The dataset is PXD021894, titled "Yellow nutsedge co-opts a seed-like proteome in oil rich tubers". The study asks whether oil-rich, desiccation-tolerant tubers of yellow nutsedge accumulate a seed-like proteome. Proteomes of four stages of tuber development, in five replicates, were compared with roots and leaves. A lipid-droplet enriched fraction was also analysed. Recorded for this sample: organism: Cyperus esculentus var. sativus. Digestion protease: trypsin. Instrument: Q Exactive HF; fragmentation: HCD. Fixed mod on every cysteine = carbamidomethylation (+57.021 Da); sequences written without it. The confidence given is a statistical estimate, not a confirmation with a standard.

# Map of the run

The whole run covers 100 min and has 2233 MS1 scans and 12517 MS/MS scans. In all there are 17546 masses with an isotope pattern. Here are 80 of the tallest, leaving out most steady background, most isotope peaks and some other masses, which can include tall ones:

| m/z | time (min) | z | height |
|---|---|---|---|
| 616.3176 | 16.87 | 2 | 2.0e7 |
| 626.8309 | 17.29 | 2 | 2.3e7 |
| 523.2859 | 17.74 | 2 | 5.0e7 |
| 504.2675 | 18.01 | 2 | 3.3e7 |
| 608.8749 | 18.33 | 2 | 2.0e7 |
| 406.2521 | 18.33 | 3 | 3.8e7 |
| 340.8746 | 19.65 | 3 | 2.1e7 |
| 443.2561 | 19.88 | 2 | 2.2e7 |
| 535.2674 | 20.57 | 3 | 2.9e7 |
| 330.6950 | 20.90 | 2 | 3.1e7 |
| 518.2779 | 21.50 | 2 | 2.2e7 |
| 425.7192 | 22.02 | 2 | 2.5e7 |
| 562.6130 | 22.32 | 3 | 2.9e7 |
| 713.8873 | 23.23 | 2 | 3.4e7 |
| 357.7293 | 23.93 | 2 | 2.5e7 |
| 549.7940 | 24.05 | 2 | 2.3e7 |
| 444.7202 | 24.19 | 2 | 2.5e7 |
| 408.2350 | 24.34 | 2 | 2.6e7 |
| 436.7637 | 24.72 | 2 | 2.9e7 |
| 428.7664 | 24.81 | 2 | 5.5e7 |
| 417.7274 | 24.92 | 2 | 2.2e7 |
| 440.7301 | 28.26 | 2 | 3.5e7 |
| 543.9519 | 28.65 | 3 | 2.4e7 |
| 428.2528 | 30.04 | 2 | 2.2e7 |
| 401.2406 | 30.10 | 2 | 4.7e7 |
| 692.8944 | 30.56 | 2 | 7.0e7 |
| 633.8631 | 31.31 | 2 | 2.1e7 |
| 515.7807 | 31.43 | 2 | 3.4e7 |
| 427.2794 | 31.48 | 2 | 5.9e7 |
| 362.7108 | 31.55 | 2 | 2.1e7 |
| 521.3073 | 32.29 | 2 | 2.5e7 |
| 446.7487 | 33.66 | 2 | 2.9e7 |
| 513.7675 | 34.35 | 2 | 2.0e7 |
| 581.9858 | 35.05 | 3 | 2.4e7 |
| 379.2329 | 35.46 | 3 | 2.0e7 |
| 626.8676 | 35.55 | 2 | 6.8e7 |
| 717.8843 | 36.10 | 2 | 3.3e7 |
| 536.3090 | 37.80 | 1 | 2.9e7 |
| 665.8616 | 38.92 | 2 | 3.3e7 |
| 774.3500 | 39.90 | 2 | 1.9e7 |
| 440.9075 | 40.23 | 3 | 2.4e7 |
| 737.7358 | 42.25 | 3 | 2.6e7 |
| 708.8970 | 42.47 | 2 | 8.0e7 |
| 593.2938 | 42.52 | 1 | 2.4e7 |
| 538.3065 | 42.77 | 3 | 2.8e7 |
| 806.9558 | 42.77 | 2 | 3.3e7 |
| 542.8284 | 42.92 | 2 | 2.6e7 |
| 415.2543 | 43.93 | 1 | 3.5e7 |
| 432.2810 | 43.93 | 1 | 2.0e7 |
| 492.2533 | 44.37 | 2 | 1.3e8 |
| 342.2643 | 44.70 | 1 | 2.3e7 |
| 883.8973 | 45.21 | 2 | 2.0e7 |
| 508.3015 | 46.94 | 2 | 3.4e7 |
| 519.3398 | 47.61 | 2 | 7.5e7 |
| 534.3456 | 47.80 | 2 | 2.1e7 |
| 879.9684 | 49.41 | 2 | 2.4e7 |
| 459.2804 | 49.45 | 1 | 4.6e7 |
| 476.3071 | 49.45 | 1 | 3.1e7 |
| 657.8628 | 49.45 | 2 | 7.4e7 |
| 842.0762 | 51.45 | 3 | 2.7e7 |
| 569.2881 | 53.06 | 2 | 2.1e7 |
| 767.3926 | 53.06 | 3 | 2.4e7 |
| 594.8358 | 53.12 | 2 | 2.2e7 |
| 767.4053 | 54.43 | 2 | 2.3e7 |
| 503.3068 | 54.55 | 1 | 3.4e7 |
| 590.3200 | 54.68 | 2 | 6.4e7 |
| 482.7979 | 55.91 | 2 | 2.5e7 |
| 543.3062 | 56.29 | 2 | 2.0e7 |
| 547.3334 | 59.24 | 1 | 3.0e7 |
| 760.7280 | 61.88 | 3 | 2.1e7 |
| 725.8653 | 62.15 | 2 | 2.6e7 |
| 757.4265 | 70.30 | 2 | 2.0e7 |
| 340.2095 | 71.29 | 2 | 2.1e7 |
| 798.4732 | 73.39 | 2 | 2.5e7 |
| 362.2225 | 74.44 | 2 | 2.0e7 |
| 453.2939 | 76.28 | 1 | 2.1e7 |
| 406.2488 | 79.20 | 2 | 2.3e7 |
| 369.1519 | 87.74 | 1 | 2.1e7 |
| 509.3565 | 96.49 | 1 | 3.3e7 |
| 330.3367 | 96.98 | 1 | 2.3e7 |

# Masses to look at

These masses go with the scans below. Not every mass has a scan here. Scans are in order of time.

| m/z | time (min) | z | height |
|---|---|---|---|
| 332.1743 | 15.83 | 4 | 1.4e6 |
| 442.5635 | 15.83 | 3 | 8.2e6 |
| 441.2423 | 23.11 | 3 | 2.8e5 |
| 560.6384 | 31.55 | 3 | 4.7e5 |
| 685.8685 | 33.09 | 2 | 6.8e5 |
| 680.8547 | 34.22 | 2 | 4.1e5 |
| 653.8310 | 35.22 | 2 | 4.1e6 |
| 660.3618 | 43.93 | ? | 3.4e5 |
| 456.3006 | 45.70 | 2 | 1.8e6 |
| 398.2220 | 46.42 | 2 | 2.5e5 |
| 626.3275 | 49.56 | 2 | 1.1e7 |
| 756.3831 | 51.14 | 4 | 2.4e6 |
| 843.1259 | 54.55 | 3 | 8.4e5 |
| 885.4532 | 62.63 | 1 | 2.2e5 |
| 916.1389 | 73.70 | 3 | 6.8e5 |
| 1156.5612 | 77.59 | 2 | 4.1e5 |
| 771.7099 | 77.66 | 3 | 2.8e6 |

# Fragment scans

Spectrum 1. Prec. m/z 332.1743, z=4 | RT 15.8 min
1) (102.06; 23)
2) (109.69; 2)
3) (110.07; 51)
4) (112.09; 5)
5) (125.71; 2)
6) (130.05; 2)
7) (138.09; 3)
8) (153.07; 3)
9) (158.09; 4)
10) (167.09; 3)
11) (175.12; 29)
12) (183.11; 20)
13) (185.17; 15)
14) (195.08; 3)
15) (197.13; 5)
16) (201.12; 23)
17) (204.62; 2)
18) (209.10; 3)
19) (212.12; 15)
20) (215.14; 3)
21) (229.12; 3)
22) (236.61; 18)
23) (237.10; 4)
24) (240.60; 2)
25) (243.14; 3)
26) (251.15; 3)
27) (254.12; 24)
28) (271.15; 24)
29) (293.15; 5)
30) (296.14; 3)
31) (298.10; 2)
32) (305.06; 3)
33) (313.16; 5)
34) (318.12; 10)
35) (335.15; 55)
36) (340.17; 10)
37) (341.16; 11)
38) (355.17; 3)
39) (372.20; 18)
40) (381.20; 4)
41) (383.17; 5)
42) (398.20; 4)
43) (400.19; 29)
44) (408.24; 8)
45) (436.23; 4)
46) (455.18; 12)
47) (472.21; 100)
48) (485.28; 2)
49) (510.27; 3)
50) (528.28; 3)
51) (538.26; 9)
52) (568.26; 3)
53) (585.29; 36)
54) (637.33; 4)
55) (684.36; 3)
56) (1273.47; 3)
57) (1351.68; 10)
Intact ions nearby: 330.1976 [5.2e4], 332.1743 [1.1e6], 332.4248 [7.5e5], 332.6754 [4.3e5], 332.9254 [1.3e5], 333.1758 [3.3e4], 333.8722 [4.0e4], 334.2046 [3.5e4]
What each peak is: 175.12 y1, 335.15 y2, 472.21 y3, 236.61 y3²⁺, 585.29 y4, 293.15 y4²⁺, 684.36 y5, 271.15 b2, 400.19 b3, 158.09 y1-NH3, 318.12 y2-NH3, 455.18 y3-NH3, 398.20 y6-H2O²⁺, 254.12 b2-NH3, 383.17 b3-NH3, 372.20 a3, 201.12 int. EV-CO, 215.14 int. EL-CO, 229.12 int. EV, 243.14 int. EL, 251.15 int. IH, 298.10 int. HC, 528.28 int. RELE, 102.06 immonium E, 110.07 immonium H, 112.09 immonium R-NH3
Best match: NRELEVIHCR
Estimated confidence: 99%

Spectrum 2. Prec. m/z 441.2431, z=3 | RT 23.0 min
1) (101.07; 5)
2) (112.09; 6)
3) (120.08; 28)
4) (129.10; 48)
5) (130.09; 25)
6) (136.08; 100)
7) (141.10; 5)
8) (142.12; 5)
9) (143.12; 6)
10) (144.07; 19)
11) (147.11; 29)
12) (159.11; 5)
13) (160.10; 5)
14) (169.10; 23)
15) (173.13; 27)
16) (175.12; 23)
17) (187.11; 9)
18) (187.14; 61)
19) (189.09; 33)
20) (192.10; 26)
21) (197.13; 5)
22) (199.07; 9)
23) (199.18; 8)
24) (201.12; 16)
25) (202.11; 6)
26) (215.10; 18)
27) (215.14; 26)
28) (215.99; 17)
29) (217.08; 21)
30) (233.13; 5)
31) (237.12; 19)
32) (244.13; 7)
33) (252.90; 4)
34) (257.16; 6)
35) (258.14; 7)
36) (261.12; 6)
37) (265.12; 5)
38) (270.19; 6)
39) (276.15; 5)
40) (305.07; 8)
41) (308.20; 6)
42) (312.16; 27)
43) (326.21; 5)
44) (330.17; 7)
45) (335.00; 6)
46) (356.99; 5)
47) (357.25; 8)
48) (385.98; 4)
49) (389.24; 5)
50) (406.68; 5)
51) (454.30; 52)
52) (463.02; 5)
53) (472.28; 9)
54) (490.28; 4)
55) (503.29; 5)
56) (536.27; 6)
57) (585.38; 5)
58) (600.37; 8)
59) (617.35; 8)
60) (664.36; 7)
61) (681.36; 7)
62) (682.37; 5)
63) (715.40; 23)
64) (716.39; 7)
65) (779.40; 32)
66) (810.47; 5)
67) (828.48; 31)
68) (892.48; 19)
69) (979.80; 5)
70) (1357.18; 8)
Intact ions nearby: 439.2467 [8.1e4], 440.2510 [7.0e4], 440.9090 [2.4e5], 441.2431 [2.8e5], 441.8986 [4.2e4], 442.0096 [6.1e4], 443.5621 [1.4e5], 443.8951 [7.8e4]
What each peak is: 147.11 y1, 276.15 y2, 389.24 y3, 536.27 y4, 664.36 y5, 779.40 y6, 892.48 y7, 503.29 y8²⁺, 215.10 b2, 129.10 y1-H2O, 130.09 y1-NH3, 258.14 y2-H2O, 472.28 y4-CH4SO, 600.37 y5-CH4SO, 715.40 y6-CH4SO, 828.48 y7-CH4SO, 187.11 a2
Best match: VDTLIDKM(+15.99)LEK isolated at M+1
Estimated confidence: 99%

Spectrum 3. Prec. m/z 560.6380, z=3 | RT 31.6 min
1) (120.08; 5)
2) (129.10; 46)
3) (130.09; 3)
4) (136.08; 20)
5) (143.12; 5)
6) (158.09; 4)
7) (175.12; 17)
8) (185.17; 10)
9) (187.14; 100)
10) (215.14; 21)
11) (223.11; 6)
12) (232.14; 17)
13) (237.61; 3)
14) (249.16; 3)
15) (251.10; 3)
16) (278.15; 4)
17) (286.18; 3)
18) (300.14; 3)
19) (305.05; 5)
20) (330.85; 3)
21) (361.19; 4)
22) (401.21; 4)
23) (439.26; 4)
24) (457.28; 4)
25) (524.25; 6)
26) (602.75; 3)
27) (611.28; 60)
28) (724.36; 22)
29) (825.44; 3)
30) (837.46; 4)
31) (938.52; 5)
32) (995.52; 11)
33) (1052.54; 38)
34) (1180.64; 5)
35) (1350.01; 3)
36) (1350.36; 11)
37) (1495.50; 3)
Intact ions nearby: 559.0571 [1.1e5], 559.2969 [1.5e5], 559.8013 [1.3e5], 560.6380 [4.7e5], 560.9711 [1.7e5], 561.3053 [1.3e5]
What each peak is: 175.12 y1, 232.14 y2, 361.19 y3, 524.25 y4, 611.28 y5, 724.36 y6, 837.46 y7, 995.52 y9, 1052.54 y10, 1180.64 y11, 215.14 b2, 286.18 b3, 401.21 b4, 158.09 y1-NH3, 825.44 b9-H2O, 938.52 b10-H2O, 187.14 a2, 223.11 int. SY-CO, 251.10 int. SY, 136.08 immonium Y
Best match: TLADVKGGTLISYEGR
Estimated confidence: 99%

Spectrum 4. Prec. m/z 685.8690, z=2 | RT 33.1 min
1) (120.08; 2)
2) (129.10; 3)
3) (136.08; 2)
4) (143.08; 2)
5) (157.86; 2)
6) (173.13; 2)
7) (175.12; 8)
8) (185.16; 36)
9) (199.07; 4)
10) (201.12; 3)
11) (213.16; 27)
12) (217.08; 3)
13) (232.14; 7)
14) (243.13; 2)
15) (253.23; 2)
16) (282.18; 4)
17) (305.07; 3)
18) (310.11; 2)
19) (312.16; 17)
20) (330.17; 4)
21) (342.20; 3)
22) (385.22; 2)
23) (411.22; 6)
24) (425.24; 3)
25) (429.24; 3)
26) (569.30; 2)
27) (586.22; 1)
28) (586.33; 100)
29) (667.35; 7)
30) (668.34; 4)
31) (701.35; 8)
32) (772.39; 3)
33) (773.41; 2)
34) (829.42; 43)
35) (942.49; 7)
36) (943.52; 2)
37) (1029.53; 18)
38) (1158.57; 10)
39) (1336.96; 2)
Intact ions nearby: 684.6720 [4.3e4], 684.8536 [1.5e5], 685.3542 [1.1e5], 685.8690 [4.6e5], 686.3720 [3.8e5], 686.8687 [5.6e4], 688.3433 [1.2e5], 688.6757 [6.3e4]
What each peak is: 175.12 y1, 586.33 y5, 701.35 y6, 772.39 y7, 829.42 y8, 942.49 y9, 1029.53 y10, 1158.57 y11, 213.16 b2, 342.20 b3, 429.24 b4, 385.22 y3-NH3, 569.30 y5-NH3, 411.22 b4-H2O, 185.16 a2, 173.13 int. SL-CO, 199.07 int. ES-H2O, 201.12 int. SL, 217.08 int. ES, 243.13 int. LE, 312.16 int. LES-H2O, 330.17 int. LES
Best match: VLESLGADPSNIR
Estimated confidence: 99%

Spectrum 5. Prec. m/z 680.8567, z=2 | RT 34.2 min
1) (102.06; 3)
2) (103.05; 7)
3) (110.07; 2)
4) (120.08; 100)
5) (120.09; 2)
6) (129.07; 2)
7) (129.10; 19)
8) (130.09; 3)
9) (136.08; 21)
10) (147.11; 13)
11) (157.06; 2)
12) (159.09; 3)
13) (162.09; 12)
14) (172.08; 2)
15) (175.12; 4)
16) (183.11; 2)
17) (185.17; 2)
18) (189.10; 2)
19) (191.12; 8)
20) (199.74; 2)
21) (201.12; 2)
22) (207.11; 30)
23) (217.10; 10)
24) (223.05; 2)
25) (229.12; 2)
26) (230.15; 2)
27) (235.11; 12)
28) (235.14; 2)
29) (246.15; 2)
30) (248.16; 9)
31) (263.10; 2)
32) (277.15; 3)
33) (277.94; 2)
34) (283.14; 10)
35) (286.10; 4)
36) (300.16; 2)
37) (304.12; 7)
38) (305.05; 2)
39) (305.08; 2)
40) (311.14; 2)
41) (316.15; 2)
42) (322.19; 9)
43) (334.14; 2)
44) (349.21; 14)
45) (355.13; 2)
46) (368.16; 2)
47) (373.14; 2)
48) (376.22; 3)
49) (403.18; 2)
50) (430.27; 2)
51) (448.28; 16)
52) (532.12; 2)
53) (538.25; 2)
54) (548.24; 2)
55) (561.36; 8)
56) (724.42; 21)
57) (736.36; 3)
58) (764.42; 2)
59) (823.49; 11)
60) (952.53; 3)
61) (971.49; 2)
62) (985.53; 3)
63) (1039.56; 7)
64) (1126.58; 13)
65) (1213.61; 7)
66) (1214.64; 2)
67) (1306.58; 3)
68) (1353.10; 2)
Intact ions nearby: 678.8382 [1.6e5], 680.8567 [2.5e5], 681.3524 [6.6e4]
What each peak is: 147.11 y1, 248.16 y2, 349.21 y3, 448.28 y4, 561.36 y5, 724.42 y6, 823.49 y7, 952.53 y8, 1039.56 y9, 1126.58 y10, 1213.61 y11, 235.11 b2, 129.10 y1-H2O, 130.09 y1-NH3, 230.15 y2-H2O, 430.27 y4-H2O, 217.10 b2-H2O, 304.12 b3-H2O, 207.11 a2, 183.11 int. VT-H2O, 201.12 int. VT, 229.12 int. EV, 277.15 int. YI, 316.15 int. SEV, 376.22 int. VYI, 102.06 immonium E, 120.08 immonium F, 136.08 immonium Y
Best match: FSSSEVYIVTTK
Estimated confidence: 99%

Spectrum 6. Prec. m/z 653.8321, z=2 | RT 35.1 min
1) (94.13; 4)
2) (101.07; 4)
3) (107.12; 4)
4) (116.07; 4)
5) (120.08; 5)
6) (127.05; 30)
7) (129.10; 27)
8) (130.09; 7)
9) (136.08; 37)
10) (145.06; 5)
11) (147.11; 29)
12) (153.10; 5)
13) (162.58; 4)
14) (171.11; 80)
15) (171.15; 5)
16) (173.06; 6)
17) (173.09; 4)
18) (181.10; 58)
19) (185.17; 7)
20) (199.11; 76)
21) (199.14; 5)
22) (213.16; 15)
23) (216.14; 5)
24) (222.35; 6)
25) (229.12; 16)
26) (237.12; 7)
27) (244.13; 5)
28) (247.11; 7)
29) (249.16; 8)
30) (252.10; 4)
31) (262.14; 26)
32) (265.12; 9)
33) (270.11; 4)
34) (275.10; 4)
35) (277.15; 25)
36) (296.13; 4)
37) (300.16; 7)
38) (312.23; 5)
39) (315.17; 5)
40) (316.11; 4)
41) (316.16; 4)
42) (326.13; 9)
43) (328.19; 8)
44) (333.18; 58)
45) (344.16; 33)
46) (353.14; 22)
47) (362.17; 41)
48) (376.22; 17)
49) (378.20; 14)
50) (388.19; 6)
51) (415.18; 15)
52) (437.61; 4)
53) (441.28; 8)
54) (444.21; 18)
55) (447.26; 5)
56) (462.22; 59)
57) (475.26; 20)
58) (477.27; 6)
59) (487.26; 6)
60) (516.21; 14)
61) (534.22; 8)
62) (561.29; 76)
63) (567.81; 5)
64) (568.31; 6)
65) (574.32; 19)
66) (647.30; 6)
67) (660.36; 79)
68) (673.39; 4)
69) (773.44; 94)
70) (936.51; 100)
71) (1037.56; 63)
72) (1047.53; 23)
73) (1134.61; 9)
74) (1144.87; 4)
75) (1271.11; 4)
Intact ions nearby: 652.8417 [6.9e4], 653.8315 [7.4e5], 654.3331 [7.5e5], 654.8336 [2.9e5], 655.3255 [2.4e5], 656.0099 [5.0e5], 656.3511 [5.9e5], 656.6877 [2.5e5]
What each peak is: 147.11 y1, 262.14 y2, 333.18 y3, 462.22 y4, 561.29 y5, 660.36 y6, 773.44 y7, 936.51 y8, 1037.56 y9, 1134.61 y10, 567.81 y10²⁺, 173.06 b2, 270.11 b3, 534.22 b5, 647.30 b6, 129.10 y1-H2O, 130.09 y1-NH3, 244.13 y2-H2O, 315.17 y3-H2O, 444.21 y4-H2O, 252.10 b3-H2O, 353.14 b4-H2O, 516.21 b5-H2O, 145.06 a2, 171.11 int. PT-CO, 171.15 int. VV-CO, 181.10 int. PT-H2O, 185.17 int. LV-CO, 199.11 int. PT, 199.14 int. VV, 213.16 int. LV, 229.12 int. VE, 237.12 int. TY-CO, 247.11 int. TY-H2O, 249.16 int. YL-CO, 265.12 int. TY, 277.15 int. YL, 300.16 int. VEA, 312.23 int. LVV, 316.11 int. EAD, 328.19 int. VVE, 344.16 int. PTY-H2O, 362.17 int. PTY, 376.22 int. YLV, 378.20 int. TYL, 415.18 int. VEAD, 475.26 int. PTYL, 477.27 int. TYLV, 574.32 int. PTYLV, 673.39 int. PTYLVV, 136.08 immonium Y, 568.31 y10²⁺ isotope
Best match: GDPTYLVVEADK
Estimated confidence: 99%

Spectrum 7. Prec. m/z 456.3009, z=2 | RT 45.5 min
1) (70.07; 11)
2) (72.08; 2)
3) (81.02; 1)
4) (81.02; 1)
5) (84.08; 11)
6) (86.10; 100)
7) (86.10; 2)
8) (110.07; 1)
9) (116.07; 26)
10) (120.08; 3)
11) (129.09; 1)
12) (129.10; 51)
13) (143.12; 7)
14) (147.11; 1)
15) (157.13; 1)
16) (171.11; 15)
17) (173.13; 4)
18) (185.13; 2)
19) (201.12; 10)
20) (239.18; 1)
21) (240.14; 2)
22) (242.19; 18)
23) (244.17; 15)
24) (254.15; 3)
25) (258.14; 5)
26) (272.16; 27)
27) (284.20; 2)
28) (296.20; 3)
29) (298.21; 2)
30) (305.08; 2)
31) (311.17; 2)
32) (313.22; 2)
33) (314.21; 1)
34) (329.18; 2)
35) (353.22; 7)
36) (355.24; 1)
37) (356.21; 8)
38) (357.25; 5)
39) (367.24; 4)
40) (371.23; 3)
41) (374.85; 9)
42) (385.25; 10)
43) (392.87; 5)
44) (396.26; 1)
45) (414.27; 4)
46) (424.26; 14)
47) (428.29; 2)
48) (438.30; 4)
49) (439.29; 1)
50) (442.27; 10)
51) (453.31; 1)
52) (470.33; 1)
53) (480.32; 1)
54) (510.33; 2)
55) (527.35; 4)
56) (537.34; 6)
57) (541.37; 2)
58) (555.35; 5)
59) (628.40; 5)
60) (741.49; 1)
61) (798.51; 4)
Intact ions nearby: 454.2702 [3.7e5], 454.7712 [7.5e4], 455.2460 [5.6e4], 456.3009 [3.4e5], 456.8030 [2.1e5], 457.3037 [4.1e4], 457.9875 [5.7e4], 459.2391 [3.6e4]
What each peak is: 116.07 y1, 244.17 y2, 357.25 y3, 428.29 y4, 541.37 y5, 628.40 y6, 741.49 y7, 798.51 y8, 171.11 b2, 284.20 b3, 371.23 b4, 555.35 b6, 353.22 b4-H2O, 537.34 b6-H2O, 143.12 a2, 527.35 a6, 157.13 int. LA-CO, 173.13 int. LS-CO, 185.13 int. LA, 201.12 int. LS, 240.14 int. GLS-H2O, 242.19 int. LK, 254.15 int. SLA-H2O, 258.14 int. GLS, 272.16 int. SLA, 296.20 int. LSL-H2O, 298.21 int. LAL, 313.22 int. ALK, 314.21 int. LSL, 385.25 int. LSLA, 70.07 immonium P, 84.08 immonium K-NH3, 86.10 immonium L/I
Best match: LGLSLALKP
Estimated confidence: 90%
Also possible: GITIVALPK [10%]
More than one sequence is compatible with the scan.

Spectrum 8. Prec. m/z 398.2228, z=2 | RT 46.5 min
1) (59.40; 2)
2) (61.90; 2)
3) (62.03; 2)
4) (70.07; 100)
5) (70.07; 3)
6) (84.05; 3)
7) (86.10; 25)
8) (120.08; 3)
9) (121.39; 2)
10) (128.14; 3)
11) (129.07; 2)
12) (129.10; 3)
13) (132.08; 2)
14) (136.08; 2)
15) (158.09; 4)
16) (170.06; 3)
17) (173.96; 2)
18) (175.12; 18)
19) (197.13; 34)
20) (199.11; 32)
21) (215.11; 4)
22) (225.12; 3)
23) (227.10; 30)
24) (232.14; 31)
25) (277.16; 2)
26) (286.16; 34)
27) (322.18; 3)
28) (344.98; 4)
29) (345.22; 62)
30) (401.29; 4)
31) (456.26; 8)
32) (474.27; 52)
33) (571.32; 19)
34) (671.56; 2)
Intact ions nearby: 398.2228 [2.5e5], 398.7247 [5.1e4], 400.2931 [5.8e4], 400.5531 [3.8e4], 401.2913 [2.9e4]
What each peak is: 175.12 y1, 232.14 y2, 345.22 y3, 474.27 y4, 571.32 y5, 286.16 y5²⁺, 225.12 b2, 322.18 b3, 158.09 y1-NH3, 215.11 y2-NH3, 456.26 y4-H2O, 277.16 y5-H2O²⁺, 84.05 a1, 197.13 a2, 199.11 int. PE-CO, 227.10 int. PE, 70.07 immonium P, 86.10 immonium L/I
Best match: (-17.03)-QLPEIGR
Estimated confidence: 90%

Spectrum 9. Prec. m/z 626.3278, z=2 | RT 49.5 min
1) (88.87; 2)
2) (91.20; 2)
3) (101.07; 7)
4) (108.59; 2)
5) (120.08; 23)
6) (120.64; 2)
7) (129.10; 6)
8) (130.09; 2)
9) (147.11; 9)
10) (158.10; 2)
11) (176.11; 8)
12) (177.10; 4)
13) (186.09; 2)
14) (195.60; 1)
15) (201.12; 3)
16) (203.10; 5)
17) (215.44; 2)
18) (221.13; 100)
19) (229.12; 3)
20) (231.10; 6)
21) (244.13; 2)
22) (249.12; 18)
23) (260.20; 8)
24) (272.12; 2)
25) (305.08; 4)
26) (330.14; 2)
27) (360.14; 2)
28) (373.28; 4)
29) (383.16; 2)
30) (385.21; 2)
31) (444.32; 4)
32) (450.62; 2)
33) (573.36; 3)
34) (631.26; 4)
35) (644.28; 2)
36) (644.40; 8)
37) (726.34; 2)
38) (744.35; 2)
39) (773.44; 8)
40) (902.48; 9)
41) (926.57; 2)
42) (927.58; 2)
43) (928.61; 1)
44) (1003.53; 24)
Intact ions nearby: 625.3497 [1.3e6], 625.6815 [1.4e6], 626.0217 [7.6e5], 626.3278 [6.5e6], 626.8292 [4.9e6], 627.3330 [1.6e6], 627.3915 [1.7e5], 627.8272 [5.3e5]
What each peak is: 147.11 y1, 260.20 y2, 373.28 y3, 444.32 y4, 573.36 y5, 644.40 y6, 773.44 y7, 902.48 y8, 1003.53 y9, 249.12 b2, 129.10 y1-H2O, 130.09 y1-NH3, 221.13 a2, 203.10 int. TE-CO, 231.10 int. TE, 272.12 int. AEA, 360.14 int. TEE, 385.21 int. AEAI, 120.08 immonium F
Best match: TFTEEAEAILK
Estimated confidence: 50%
Also possible: TFTEEAEALLK [50%]
The I/L forms fit the peaks equally well.

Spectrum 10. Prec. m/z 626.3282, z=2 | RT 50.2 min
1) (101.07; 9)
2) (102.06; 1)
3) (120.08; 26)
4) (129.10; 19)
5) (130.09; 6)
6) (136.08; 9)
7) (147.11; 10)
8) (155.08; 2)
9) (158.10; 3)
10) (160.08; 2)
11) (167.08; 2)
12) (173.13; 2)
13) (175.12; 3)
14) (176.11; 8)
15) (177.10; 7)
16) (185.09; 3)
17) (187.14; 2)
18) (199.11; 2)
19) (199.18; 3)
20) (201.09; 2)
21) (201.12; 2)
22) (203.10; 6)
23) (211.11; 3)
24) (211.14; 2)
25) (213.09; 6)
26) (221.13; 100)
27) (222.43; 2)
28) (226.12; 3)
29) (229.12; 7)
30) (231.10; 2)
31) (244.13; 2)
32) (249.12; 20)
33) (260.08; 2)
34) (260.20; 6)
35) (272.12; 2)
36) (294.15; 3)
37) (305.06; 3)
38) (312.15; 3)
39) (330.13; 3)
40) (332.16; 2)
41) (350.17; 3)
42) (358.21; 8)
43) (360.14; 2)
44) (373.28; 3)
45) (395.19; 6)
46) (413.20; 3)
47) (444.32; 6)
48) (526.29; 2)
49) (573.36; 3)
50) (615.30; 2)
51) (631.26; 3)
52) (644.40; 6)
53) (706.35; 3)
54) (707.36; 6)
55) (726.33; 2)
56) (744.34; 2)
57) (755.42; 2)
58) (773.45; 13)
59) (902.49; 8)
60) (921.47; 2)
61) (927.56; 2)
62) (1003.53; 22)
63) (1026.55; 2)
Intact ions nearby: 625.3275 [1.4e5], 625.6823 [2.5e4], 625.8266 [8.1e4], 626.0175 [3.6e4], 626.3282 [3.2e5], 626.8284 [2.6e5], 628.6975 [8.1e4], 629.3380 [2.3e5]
What each peak is: 147.11 y1, 260.20 y2, 373.28 y3, 444.32 y4, 573.36 y5, 644.40 y6, 773.45 y7, 902.49 y8, 1003.53 y9, 249.12 b2, 350.17 b3, 129.10 y1-H2O, 130.09 y1-NH3, 755.42 y7-H2O, 332.16 b3-H2O, 221.13 a2, 201.09 int. EA, 203.10 int. TE-CO, 213.09 int. TE-H2O, 231.10 int. TE, 272.12 int. AEA, 330.13 int. EEA, 360.14 int. TEE, 102.06 immonium E, 120.08 immonium F
Best match: TFTEEAEAILK
Estimated confidence: 50%
Also possible: TFTEEAEALLK [50%]
The I/L forms fit the peaks equally well.

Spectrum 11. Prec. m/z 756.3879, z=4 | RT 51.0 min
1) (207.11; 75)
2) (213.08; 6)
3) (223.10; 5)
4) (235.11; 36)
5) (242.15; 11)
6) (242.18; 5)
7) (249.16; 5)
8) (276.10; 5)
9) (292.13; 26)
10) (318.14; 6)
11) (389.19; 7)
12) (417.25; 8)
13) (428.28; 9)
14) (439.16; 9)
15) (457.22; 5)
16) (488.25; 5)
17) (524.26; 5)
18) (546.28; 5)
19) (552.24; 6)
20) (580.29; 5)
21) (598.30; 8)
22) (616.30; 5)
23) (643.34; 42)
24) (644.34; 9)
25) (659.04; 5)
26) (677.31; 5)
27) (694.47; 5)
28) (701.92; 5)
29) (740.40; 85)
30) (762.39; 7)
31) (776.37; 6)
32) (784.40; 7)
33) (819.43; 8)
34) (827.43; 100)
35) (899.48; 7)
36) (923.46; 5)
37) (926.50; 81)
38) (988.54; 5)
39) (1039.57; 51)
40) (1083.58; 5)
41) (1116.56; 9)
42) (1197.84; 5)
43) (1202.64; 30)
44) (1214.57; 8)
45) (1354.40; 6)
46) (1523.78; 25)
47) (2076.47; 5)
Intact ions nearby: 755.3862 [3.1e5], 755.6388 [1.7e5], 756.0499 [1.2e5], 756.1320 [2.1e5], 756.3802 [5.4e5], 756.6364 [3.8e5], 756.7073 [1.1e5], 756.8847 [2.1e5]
What each peak is: 417.25 y3, 546.28 y4, 643.34 y5, 740.40 y6, 827.43 y7, 926.50 y8, 1039.57 y9, 1202.64 y10, 1523.78 y13, 762.39 y13²⁺, 235.11 b2, 292.13 b3, 439.16 b4, 552.24 b5, 488.25 b5-CH4SO, 616.30 b6-CH4SO, 207.11 a2, 242.15 int. LQ, 276.10 int. AGM(+15.99), 389.19 int. M(+15.99)LQ, 598.30 int. PSHYL
Best match: YAGM(+15.99)LQYDGELKLPSHYLVSPPEIER isolated at M+1
Estimated confidence: 98%

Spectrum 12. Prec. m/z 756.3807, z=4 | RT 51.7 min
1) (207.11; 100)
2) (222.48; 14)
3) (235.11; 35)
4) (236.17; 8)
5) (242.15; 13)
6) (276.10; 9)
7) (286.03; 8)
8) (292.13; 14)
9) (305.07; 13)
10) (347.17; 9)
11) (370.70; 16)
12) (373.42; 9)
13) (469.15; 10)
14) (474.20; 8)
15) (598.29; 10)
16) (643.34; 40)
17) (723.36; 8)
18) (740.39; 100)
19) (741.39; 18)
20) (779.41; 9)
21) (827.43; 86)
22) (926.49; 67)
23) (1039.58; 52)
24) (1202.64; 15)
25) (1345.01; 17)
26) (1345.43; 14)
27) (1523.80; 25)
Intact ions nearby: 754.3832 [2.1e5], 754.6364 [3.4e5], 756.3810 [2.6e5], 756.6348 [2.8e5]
What each peak is: 643.34 y5, 740.39 y6, 370.70 y6²⁺, 827.43 y7, 926.49 y8, 1039.58 y9, 1202.64 y10, 235.11 b2, 292.13 b3, 723.36 y6-NH3, 207.11 a2
Best match: YAGM(+15.99)LQYDGELKLPSHYLVSPPEIER isolated at M+1
Estimated confidence: 80%
Also possible: YAGM(+15.99)LQ(+0.98)YDGELKLPSHYLVSPPEIER [10%]
The extra dalton could be deamidation or an isotope peak.

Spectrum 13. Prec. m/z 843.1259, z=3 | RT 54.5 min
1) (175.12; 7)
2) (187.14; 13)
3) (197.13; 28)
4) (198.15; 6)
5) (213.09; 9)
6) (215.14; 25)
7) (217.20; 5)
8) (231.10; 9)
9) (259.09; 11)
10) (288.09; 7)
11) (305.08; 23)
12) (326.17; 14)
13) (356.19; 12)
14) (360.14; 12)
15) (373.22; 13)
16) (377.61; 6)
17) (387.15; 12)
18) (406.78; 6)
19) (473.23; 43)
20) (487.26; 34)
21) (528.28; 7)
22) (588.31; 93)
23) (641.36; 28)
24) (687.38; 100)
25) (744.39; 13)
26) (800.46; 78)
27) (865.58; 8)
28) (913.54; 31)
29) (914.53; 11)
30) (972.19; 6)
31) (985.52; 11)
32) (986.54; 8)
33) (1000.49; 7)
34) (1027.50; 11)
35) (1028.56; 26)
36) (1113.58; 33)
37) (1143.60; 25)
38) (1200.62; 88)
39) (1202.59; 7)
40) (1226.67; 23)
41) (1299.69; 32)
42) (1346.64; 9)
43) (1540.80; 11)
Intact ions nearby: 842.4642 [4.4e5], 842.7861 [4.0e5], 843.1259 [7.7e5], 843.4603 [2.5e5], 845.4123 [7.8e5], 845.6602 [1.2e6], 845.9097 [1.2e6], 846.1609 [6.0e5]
What each peak is: 175.12 y1, 373.22 y3, 487.26 y4, 588.31 y5, 687.38 y6, 800.46 y7, 913.54 y8, 1028.56 y9, 1143.60 y10, 1200.62 y11, 1299.69 y12, 215.14 b2, 356.19 y3-NH3, 197.13 b2-H2O, 187.14 a2, 387.15 int. VGDD
Best match: LTDEIGQQVQIVGDDLLVTNPTR isolated at M+3
Estimated confidence: 95%

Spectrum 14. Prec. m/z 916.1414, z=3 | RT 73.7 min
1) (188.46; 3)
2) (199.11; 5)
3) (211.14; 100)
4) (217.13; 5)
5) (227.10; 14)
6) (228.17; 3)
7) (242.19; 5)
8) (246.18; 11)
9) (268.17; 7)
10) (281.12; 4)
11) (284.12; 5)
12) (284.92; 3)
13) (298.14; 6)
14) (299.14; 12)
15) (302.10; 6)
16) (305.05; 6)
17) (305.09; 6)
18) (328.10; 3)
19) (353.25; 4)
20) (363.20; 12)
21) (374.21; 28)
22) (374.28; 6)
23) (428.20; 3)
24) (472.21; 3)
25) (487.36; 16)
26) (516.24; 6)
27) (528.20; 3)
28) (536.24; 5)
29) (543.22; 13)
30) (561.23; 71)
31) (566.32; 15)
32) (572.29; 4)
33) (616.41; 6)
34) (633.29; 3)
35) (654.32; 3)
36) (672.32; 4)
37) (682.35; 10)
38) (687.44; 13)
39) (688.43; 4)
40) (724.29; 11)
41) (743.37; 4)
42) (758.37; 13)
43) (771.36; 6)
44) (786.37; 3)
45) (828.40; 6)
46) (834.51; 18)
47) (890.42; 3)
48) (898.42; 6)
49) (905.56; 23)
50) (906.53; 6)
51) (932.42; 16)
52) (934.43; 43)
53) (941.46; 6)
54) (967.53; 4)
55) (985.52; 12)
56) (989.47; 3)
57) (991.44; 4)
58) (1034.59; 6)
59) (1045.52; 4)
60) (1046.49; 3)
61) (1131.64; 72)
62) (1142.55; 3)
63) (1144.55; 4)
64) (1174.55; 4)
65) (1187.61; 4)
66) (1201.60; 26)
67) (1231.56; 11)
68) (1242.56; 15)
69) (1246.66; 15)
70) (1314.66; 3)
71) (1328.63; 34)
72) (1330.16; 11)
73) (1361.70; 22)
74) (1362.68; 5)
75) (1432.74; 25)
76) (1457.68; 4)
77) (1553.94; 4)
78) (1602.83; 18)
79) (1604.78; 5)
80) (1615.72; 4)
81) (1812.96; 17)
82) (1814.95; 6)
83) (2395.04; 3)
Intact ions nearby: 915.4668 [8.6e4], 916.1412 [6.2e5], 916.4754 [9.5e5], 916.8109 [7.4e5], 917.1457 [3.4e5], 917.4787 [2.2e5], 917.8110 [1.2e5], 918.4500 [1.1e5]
What each peak is: 246.18 y2, 374.28 y3, 487.36 y4, 616.41 y5, 687.44 y6, 834.51 y7, 905.56 y8, 1034.59 y9, 1131.64 y10, 566.32 y10²⁺, 1246.66 y11, 1361.70 y12, 1432.74 y13, 1602.83 y15, 1812.96 y17, 211.14 b2, 374.21 b3, 672.32 b7, 934.43 b9, 1144.55 b11, 1201.60 b12, 1314.66 b13, 228.17 y2-H2O, 654.32 b7-H2O, 199.11 int. PE-CO, 227.10 int. PE, 242.19 int. LK, 268.17 int. PLG, 298.14 int. PEA, 299.14 int. PGGS, 302.10 int. ADD, 516.24 int. PEAFA, 561.23 int. PGGSFD
Best match: PLYPGGSFDPLGLADDPEAFAELKVK
Estimated confidence: 99%

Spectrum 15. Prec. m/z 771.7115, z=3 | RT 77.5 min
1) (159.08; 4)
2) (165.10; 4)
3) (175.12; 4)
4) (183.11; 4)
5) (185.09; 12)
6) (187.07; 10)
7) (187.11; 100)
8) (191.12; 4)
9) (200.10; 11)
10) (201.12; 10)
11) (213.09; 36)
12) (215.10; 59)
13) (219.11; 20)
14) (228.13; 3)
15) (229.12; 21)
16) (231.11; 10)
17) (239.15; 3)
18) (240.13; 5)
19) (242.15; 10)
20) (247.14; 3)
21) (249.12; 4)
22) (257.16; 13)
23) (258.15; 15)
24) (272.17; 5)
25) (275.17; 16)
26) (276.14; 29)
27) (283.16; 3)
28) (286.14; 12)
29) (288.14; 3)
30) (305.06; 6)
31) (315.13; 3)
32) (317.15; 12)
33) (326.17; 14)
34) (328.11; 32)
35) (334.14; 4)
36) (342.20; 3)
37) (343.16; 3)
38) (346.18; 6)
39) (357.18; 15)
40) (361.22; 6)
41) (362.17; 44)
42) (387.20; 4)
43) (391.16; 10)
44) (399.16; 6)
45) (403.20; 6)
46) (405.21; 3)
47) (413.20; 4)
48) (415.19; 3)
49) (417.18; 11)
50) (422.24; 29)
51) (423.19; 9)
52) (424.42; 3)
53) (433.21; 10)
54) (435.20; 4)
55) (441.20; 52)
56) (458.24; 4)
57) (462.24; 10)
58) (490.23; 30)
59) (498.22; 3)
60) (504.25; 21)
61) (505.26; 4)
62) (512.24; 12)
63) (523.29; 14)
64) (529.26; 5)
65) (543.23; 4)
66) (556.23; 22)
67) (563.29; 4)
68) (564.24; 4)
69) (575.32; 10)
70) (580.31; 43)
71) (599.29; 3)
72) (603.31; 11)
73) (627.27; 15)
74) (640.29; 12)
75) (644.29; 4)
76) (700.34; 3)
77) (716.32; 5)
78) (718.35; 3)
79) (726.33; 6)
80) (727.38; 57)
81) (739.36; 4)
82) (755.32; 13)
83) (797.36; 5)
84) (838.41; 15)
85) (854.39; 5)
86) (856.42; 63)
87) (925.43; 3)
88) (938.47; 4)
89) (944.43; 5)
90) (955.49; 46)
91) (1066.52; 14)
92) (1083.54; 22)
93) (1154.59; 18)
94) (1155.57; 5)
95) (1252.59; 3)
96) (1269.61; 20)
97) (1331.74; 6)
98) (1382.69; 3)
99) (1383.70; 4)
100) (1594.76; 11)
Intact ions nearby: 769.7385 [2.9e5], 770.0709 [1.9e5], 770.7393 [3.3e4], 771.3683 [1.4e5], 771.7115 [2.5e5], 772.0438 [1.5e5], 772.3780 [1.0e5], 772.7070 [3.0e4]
What each peak is: 275.17 y2, 422.24 y3, 523.29 y4, 580.31 y5, 727.38 y6, 856.42 y7, 955.49 y8, 1083.54 y9, 1154.59 y10, 1269.61 y11, 1382.69 y12, 1594.76 y14, 215.10 b2, 362.17 b3, 433.21 b4, 490.23 b5, 603.31 b6, 718.35 b7, 257.16 y2-H2O, 258.15 y2-NH3, 405.21 y3-NH3, 563.29 y5-NH3, 838.41 y7-H2O, 938.47 y8-NH3, 1066.52 y9-NH3, 1252.59 y11-NH3, 187.11 a2, 462.24 a5, 575.32 a6, 159.08 int. GT, 185.09 int. DP-CO, 187.07 int. DA, 191.12 int. FA-CO, 200.10 int. AQ, 201.12 int. ID-CO, 213.09 int. DP, 219.11 int. FA, 228.13 int. QV, 229.12 int. ID, 231.11 int. TF-H2O, 242.15 int. AGI, 247.14 int. VF, 249.12 int. TF, 276.14 int. FQ, 286.14 int. GID, 315.13 int. DAQ, 326.17 int. IDP, 328.11 int. DPD, 334.14 int. EFG, 357.18 int. QVE, 441.20 int. IDPD, 504.25 int. QVEF, 512.24 int. PDLDA, 640.29 int. PDLDAQ, 1383.70 y12 isotope
Best match: DVFAGIDPDLDAQVEFGTFQK isolated at M+1
Estimated confidence: 99%

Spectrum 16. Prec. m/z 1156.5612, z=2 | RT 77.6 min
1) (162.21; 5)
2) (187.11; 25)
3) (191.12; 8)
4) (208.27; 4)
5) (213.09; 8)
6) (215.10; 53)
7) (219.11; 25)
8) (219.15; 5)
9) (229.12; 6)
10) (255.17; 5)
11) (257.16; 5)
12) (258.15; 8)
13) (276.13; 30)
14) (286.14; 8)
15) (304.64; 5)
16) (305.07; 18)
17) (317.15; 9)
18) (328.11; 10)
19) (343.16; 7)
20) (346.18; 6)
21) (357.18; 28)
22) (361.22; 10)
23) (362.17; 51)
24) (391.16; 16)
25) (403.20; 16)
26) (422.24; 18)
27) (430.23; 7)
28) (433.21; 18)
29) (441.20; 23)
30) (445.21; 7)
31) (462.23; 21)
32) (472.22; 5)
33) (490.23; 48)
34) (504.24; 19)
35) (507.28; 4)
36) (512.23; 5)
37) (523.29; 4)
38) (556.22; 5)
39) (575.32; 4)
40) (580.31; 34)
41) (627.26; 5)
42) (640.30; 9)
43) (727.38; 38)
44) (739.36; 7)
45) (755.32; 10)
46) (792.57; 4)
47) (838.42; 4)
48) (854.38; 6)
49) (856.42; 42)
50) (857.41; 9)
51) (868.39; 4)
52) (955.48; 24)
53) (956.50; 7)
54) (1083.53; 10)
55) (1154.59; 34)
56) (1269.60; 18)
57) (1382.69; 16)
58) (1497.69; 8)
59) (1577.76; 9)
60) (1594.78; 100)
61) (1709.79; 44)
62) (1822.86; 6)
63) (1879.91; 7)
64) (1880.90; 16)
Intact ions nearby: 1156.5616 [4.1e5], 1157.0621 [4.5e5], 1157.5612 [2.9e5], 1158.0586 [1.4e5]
What each peak is: 422.24 y3, 523.29 y4, 580.31 y5, 727.38 y6, 856.42 y7, 955.48 y8, 1083.53 y9, 1154.59 y10, 1269.60 y11, 1382.69 y12, 1594.78 y14, 1709.79 y15, 1822.86 y16, 1879.91 y17, 215.10 b2, 362.17 b3, 433.21 b4, 490.23 b5, 257.16 y2-H2O, 258.15 y2-NH3, 838.42 y7-H2O, 1577.76 y14-NH3, 472.22 b5-H2O, 187.11 a2, 462.23 a5, 191.12 int. FA-CO, 213.09 int. DP, 219.11 int. FA, 229.12 int. ID, 276.13 int. FQ, 286.14 int. GID, 328.11 int. DPD, 357.18 int. QVE, 441.20 int. IDPD, 504.24 int. QVEF, 640.30 int. PDLDAQ
Best match: DVFAGIDPDLDAQVEFGTFQK
Estimated confidence: 99%

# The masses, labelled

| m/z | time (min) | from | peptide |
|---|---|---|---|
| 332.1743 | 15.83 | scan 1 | NRELEVIHCR |
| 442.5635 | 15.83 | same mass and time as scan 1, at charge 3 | NRELEVIHCR |
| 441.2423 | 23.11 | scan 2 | VDTLIDKM(+15.99)LEK isolated at M+1 |
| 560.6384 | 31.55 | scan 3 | TLADVKGGTLISYEGR |
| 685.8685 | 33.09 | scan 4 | VLESLGADPSNIR |
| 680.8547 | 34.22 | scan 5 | FSSSEVYIVTTK |
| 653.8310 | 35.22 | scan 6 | GDPTYLVVEADK |
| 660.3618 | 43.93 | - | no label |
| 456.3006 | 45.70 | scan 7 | LGLSLALKP |
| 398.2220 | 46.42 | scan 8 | (-17.03)-QLPEIGR |
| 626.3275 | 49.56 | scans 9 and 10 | TFTEEAEAILK (I or L uncertain) |
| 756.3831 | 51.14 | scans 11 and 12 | YAGM(+15.99)LQYDGELKLPSHYLVSPPEIER isolated at M+1 |
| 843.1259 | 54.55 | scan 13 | LTDEIGQQVQIVGDDLLVTNPTR isolated at M+3 |
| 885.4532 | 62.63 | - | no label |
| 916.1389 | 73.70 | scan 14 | PLYPGGSFDPLGLADDPEAFAELKVK |
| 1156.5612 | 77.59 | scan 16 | DVFAGIDPDLDAQVEFGTFQK |
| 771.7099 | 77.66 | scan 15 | DVFAGIDPDLDAQVEFGTFQK isolated at M+1 |